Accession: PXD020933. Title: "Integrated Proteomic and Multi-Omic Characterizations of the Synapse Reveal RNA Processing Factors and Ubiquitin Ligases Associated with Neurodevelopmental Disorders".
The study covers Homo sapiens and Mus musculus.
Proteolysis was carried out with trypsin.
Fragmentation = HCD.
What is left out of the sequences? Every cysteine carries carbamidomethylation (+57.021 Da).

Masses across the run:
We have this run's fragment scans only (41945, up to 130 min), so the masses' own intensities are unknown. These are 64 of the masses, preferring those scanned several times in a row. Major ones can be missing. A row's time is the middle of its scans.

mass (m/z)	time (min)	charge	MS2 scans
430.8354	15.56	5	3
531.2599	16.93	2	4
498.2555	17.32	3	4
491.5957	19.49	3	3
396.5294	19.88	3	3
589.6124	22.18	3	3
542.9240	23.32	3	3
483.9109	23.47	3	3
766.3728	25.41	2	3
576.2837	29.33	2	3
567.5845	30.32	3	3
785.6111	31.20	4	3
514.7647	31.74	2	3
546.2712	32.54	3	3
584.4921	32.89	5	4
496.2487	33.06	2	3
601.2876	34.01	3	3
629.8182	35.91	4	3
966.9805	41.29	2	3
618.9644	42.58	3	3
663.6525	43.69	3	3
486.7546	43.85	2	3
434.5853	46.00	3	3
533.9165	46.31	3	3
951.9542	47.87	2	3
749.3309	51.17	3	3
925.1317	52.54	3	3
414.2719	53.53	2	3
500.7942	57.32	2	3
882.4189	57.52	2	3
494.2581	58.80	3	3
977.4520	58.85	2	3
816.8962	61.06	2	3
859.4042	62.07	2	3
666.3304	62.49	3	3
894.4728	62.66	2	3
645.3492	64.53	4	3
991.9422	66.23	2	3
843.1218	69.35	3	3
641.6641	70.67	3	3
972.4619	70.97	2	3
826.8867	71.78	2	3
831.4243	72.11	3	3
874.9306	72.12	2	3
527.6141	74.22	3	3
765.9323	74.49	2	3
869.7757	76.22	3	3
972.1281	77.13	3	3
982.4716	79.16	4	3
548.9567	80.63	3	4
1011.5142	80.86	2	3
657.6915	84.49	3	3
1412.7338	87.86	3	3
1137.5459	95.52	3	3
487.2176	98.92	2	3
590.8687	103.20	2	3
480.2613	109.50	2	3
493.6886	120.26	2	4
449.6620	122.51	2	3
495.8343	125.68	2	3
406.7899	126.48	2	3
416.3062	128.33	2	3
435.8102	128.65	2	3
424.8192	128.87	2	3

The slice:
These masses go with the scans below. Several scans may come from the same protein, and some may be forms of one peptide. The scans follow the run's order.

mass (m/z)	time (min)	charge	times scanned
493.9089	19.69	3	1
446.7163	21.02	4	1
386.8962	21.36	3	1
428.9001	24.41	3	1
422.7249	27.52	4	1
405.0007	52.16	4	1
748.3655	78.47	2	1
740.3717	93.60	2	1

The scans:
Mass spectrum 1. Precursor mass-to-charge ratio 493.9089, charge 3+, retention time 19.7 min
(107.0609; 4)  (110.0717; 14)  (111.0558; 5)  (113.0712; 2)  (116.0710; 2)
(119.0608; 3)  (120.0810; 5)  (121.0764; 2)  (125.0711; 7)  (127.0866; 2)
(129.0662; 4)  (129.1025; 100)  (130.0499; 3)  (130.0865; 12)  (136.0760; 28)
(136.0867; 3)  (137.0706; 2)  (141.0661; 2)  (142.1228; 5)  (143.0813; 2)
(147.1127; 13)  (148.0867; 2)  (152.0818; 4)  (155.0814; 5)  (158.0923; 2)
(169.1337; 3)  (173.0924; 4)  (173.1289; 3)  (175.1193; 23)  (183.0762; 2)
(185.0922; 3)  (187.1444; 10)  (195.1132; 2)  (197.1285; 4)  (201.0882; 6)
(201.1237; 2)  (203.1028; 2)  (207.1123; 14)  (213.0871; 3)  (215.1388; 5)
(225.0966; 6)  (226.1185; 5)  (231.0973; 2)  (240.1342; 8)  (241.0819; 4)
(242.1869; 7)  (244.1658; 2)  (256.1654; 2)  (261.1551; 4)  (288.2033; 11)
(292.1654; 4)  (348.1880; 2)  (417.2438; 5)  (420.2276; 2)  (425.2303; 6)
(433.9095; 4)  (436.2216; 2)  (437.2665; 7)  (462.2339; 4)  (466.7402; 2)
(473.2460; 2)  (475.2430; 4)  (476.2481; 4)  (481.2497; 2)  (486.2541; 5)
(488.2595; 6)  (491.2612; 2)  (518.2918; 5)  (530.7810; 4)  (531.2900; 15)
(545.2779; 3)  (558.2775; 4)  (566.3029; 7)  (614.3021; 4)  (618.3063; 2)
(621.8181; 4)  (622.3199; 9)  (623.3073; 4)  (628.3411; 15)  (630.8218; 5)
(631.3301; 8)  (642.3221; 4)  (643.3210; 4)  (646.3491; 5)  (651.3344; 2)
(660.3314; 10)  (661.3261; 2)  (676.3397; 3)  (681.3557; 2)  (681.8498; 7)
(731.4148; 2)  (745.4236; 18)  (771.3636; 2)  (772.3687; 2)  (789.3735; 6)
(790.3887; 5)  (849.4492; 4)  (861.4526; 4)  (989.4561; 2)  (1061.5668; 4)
What it could be: {"AYKQAEEENELR": 0.99}
Source protein: Formin-like protein 2 (FMNL2, Q96PY5)
Ion assignments: 136.0760 imm Y; 158.0923 y1-NH3; 175.1193 y1; 207.1123 a2; 288.2033 y2; 417.2438 y3; 420.2276 internal-YKQ; 473.2460 b4-H2O; 491.2612 b4; 531.2900 y4; 545.2779 b5-NH3; 614.3021 y10-H2O++; 623.3073 y10++; 642.3221 y5-H2O; 660.3314 y5; 771.3636 y6-H2O; 789.3735 y6; 989.4561 y8

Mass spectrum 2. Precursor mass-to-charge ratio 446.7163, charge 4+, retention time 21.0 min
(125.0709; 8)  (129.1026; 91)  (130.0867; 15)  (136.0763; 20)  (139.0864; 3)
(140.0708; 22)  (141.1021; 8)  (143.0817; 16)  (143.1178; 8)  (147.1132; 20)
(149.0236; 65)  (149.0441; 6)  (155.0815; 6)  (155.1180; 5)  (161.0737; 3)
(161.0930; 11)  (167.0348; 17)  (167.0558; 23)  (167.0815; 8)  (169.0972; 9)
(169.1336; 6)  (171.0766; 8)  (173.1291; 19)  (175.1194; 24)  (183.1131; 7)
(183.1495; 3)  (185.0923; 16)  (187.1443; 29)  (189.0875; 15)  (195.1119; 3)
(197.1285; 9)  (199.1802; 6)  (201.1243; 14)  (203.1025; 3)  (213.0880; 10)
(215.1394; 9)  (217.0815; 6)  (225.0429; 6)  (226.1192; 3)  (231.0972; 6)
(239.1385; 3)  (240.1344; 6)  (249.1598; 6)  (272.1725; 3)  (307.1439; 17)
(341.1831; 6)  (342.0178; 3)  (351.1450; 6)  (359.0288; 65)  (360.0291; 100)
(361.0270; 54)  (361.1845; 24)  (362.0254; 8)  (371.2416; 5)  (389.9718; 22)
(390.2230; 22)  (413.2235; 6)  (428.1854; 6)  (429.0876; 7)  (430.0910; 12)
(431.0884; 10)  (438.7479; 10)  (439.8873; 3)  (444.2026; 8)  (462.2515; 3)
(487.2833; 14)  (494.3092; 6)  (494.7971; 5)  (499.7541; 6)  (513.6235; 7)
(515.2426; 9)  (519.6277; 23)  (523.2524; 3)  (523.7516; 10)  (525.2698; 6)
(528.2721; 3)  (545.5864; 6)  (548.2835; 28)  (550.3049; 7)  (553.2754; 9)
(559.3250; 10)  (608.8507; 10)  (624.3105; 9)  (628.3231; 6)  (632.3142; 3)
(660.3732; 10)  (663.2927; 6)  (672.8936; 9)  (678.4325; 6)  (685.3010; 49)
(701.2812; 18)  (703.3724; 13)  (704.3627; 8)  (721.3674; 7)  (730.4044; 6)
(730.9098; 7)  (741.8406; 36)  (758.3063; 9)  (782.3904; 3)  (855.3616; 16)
What it could be: {"LSTLTRPCPGPCHCK": 0.99}
Source protein: Kinesin-like protein KIF1A (KIF1A, Q12756)
Ion assignments: 129.1026 y1-H2O; 130.0867 y1-NH3; 147.1132 y1; 173.1291 a2; 183.1131 b2-H2O; 201.1243 b2; 307.1439 y2; 351.1450 y5++; 428.1854 y7++; 444.2026 y3; 685.3010 y11++; 701.2812 y5; 741.8406 y12++; 758.3063 y6; 855.3616 y7

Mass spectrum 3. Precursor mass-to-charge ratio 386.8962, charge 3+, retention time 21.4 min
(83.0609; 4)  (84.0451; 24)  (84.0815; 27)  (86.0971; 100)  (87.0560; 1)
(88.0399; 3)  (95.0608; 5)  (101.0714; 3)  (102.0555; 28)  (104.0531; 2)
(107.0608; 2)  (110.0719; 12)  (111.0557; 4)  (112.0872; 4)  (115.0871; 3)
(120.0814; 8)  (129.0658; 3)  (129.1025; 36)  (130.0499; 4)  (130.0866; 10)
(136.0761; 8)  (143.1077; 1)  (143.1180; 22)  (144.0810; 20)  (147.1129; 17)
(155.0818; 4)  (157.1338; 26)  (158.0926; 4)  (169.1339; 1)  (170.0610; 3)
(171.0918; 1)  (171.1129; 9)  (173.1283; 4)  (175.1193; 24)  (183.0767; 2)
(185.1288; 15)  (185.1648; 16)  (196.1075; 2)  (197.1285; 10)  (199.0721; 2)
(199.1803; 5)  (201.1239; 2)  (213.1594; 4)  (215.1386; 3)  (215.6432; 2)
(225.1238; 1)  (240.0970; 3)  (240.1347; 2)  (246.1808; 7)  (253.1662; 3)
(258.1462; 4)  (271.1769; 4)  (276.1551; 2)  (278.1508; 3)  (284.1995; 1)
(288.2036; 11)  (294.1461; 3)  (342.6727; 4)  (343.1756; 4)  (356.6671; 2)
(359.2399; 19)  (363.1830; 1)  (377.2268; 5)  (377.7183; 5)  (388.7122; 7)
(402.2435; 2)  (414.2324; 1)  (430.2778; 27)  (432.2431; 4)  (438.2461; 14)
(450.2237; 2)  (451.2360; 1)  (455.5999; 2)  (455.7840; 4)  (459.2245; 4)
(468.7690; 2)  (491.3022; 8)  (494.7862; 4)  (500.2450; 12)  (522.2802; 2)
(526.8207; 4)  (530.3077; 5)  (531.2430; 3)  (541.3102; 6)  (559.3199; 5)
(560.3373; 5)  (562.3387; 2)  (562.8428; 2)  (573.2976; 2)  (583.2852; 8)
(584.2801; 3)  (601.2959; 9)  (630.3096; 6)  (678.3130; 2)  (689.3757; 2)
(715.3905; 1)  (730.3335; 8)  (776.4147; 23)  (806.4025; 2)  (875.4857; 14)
What it could be: {"VAIVSEKGEVK": 0.99}
Source protein: Kinesin-like protein KIF1A (KIF1A, Q12756)
Ion assignments: 84.0451 imm E-H2O; 84.0815 imm K-NH3; 86.0971 imm L/I; 102.0555 imm E; 129.1025 y1-H2O; 130.0866 y1-NH3; 143.1180 a2; 147.1129 y1; 171.1129 b2; 246.1808 y2; 284.1995 b3; 388.7122 y7++; 414.2324 y4-H2O; 432.2431 y4; 438.2461 y8++; 494.7862 y9++; 530.3077 y10++; 560.3373 y5; 689.3757 y6; 776.4147 y7; 875.4857 y8
Likely also present: LRDDTEAAIR/3 at m/z 387.21, with 175.1193 y1; 288.2036 y2; 359.2399 y3; 430.2778 y4; 500.2450 b4; 559.3199 y5; 601.2959 b5; 730.3335 b6

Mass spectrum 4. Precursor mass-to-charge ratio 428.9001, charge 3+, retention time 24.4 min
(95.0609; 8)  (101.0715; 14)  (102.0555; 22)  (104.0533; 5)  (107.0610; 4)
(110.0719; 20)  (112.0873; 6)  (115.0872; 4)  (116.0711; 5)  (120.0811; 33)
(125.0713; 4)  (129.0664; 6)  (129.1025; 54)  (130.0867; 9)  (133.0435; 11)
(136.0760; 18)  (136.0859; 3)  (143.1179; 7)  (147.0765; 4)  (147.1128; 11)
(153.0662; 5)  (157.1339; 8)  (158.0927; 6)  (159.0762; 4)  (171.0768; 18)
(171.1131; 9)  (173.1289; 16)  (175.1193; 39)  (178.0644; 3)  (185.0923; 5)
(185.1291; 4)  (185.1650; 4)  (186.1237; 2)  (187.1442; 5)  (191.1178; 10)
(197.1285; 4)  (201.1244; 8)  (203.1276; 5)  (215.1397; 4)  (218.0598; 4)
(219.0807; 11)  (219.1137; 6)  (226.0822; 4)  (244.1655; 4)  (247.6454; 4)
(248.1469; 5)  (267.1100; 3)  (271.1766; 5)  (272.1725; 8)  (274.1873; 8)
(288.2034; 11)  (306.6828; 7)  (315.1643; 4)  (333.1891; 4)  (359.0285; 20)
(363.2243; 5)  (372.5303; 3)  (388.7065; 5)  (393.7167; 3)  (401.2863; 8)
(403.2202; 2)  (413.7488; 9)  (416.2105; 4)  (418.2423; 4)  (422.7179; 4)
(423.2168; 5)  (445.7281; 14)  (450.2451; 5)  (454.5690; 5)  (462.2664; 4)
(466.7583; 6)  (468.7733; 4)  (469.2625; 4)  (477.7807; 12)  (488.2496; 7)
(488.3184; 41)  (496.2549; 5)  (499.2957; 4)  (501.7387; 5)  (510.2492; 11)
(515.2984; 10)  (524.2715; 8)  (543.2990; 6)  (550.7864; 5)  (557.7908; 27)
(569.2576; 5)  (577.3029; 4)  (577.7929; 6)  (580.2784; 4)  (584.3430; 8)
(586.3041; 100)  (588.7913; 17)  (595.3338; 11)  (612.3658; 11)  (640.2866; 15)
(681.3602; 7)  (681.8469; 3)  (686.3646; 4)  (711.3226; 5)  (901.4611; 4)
What it could be: {"IGCQTLPSRPR": 0.99}
Source protein: Isoform 2 of Protein TANC2 (TANC2, Q9HCD6-2) (or a close relative)
Ion assignments: 101.0715 imm Q; 112.0873 imm R-NH3; 133.0435 imm C(cam); 143.1179 a2; 158.0927 y1-NH3; 171.1131 b2; 175.1193 y1; 272.1725 y2; 306.6828 y5++; 363.2243 y6++; 413.7488 y7++; 468.7733 y8-H2O++; 469.2625 y8-NH3++; 477.7807 y8++; 557.7908 y9++; 577.3029 y10-H2O++; 577.7929 y10-NH3++; 586.3041 y10++; 595.3338 y5-NH3; 612.3658 y5

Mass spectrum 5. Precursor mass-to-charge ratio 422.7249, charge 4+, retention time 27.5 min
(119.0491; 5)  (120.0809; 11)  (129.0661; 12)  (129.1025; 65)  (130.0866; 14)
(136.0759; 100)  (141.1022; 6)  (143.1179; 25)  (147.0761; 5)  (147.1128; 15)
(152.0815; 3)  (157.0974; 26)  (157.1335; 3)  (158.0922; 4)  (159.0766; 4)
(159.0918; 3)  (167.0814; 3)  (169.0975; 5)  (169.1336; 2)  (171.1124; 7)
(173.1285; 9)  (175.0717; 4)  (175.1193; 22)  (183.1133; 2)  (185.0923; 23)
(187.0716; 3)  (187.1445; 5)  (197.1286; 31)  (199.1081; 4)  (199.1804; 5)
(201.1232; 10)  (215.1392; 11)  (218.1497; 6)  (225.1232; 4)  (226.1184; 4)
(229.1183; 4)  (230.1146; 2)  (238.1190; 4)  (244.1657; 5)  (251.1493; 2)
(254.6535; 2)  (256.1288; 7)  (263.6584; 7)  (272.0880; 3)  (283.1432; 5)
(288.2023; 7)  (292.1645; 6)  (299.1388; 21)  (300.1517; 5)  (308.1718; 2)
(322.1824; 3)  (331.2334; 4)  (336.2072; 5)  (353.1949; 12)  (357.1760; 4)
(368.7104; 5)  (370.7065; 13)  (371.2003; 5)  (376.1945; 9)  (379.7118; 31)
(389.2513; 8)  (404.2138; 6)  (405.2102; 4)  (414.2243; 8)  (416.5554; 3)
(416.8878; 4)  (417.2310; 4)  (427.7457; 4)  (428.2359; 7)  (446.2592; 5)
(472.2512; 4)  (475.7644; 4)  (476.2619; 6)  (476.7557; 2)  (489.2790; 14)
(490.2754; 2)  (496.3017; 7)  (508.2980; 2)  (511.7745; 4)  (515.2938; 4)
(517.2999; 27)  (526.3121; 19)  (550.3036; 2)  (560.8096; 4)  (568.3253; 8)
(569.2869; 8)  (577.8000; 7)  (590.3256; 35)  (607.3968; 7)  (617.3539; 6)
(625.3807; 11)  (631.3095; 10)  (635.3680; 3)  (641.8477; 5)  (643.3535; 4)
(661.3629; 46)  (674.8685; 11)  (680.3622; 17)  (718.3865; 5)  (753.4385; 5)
What it could be: {"EIYKDANTQVHTLR": 0.99}
Source protein: Formin-like protein 2 (FMNL2, Q96PY5)
Ion assignments: 136.0759 imm Y; 158.0922 y1-NH3; 175.1193 y1; 215.1392 a2; 225.1232 b2-H2O; 254.6535 y4-H2O++; 263.6584 y4++; 288.2023 y2; 368.7104 y6-NH3++; 389.2513 y3; 427.7457 y7++; 428.2359 y11+++; 475.7644 y8-H2O++; 508.2980 y4-H2O; 511.7745 y9-NH3++; 526.3121 y4; 569.2869 y10-NH3++; 577.8000 y10++; 625.3807 y5; 631.3095 b5-H2O; 641.8477 y11++; 753.4385 y6

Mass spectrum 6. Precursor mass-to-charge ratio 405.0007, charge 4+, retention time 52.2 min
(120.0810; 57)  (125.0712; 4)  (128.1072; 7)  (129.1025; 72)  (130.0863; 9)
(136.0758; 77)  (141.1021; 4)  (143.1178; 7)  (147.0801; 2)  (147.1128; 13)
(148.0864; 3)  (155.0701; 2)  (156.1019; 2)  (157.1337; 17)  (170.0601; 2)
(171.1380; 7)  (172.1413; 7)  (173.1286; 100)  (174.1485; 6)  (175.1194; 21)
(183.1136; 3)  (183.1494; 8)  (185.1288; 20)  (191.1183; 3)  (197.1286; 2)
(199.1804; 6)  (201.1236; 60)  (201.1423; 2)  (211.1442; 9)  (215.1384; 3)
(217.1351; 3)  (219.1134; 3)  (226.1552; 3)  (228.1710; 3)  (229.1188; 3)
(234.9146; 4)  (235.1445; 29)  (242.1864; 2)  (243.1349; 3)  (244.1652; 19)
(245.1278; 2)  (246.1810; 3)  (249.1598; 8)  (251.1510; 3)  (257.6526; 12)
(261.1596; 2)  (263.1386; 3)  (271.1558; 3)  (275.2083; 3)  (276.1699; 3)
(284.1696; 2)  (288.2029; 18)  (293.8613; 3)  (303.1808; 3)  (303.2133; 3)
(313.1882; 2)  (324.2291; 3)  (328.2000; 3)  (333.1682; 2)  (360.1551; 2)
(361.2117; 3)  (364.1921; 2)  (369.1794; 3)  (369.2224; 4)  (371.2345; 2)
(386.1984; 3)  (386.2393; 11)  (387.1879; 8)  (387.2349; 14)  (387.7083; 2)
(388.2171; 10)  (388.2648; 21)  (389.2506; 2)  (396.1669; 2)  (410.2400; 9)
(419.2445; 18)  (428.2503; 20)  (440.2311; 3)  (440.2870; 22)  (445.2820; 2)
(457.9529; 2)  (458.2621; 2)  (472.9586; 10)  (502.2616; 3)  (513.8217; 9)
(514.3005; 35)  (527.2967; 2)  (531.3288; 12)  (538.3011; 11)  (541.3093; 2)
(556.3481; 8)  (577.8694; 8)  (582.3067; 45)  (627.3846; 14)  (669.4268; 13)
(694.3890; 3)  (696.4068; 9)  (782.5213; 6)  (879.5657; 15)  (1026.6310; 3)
What it could be: {"SIYVKFPLLKPSPK": 0.99}
Source protein: Isoleucine--tRNA ligase, mitochondrial (IARS2, Q9NSE4)
Ion assignments: 120.0810 imm F; 129.1025 y1-H2O; 130.0863 y1-NH3; 136.0758 imm Y; 147.1128 y1; 173.1286 a2; 183.1136 b2-H2O; 183.1494 internal-PL-CO; 201.1236 b2; 211.1442 internal-PL; 217.1351 internal-FP-CO; 226.1552 y2-H2O; 228.1710 internal-VK; 235.1445 internal-YV-CO; 242.1864 internal-LK; 244.1652 y2; 245.1278 internal-FP; 263.1386 internal-YV; 276.1699 internal-KF; 293.8613 y8+++; 313.1882 y3-H2O; 324.2291 internal-PLL; 364.1921 b3; 410.2400 y4-H2O; 428.2503 y4; 440.2870 y8++; 472.9586 y12+++; 513.8217 y9++; 531.3288 b9++; 538.3011 internal-YVKF; 556.3481 y5; 577.8694 y10++; 669.4268 y6; 782.5213 y7; 879.5657 y8; 1026.6310 y9

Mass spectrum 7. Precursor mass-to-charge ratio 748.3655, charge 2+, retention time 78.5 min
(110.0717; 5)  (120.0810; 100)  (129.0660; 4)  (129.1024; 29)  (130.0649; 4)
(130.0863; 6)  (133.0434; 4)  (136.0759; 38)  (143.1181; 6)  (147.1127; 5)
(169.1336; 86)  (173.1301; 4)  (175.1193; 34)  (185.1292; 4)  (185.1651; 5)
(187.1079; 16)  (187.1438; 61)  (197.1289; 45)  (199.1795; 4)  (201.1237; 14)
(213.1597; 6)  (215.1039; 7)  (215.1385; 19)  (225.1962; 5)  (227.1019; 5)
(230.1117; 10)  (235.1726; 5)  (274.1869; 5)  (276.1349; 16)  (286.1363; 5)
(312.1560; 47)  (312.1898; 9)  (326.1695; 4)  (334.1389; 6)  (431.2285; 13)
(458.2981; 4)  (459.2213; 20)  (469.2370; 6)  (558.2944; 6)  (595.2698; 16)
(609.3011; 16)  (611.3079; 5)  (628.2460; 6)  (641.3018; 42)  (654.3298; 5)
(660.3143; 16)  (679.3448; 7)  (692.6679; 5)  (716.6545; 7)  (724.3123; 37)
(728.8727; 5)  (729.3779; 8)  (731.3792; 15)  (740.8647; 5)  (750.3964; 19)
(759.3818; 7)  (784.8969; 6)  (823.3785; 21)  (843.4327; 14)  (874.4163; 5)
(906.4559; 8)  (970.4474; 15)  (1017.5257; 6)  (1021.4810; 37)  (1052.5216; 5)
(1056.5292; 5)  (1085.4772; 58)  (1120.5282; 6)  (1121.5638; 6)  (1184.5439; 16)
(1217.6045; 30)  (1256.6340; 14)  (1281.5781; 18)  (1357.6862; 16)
What it could be: {"TLPVDFVECLM(ox)R": 0.90}
Source protein: Formin-like protein 2 (FMNL2, Q96PY5) (or a close relative)
Ion assignments: 120.0810 imm F; 133.0434 imm C(cam); 175.1193 y1; 187.1079 internal-VD-CO; 187.1438 a2; 197.1289 b2-H2O; 215.1039 internal-VD; 215.1385 b2; 312.1560 internal-PVD; 312.1898 b3; 459.2213 internal-PVDF; 558.2944 internal-PVDFV; 595.2698 y4; 609.3011 y10-CH4SO++; 641.3018 y10++; 660.3143 y5-CH4SO; 724.3123 y5; 759.3818 y6-CH4SO; 823.3785 y6; 906.4559 y7-CH4SO; 970.4474 y7; 1021.4810 y8-CH4SO; 1085.4772 y8; 1184.5439 y9; 1217.6045 y10-CH4SO

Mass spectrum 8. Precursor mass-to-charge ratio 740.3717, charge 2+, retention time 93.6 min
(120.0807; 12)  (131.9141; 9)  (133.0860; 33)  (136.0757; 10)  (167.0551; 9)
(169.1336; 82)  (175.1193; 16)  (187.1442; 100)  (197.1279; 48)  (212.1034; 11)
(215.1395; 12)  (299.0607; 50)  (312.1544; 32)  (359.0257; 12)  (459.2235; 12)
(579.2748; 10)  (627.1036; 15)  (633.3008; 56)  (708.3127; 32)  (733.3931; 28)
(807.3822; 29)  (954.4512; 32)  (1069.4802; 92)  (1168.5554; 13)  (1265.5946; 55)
Relative to scan 7, this peptide measures about 15.99 Da lighter. The peaks in common include that scan's b2 and y1. Moved by the same mass: scan 7's y4 to 579.2748, y5 to 708.3127, y6 to 807.3822, y7 to 954.4512, y8 to 1069.4802.
What it could be: {"TLPVDFVECLMR": 0.99}
Source protein: Formin-like protein 2 (FMNL2, Q96PY5) (or a close relative)
Ion assignments: 120.0807 imm F; 175.1193 y1; 187.1442 a2; 197.1279 b2-H2O; 215.1395 b2; 312.1544 internal-PVD; 459.2235 internal-PVDF; 579.2748 y4; 633.3008 y10++; 708.3127 y5; 807.3822 y6; 954.4512 y7; 1069.4802 y8; 1168.5554 y9; 1265.5946 y10

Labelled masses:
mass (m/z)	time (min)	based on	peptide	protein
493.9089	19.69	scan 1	AYKQAEEENELR	FMNL2
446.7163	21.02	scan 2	LSTLTRPCPGPCHCK	KIF1A
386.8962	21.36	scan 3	VAIVSEKGEVK	KIF1A
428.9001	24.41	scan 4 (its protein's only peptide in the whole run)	IGCQTLPSRPR	TANC2 (or a close relative) (rests on one peptide)
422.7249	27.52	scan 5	EIYKDANTQVHTLR	FMNL2
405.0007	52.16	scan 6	SIYVKFPLLKPSPK	IARS2
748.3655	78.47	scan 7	TLPVDFVECLM(ox)R	FMNL2 (or a close relative)
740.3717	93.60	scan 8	TLPVDFVECLMR	FMNL2 (or a close relative)

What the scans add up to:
- Scans 1, 5, 7 and 8: 3 peptides of Formin-like protein 2 (FMNL2, Q96PY5). These scans cover residues 439-452, 727-738 and 980-991 of its 1086 residues. 1 of the peptides could also come from a close relative.
- Scans 2 and 3: 2 peptides of Kinesin-like protein KIF1A (KIF1A, Q12756). These scans cover residues 870-880 and 1118-1132 of its 1690 residues.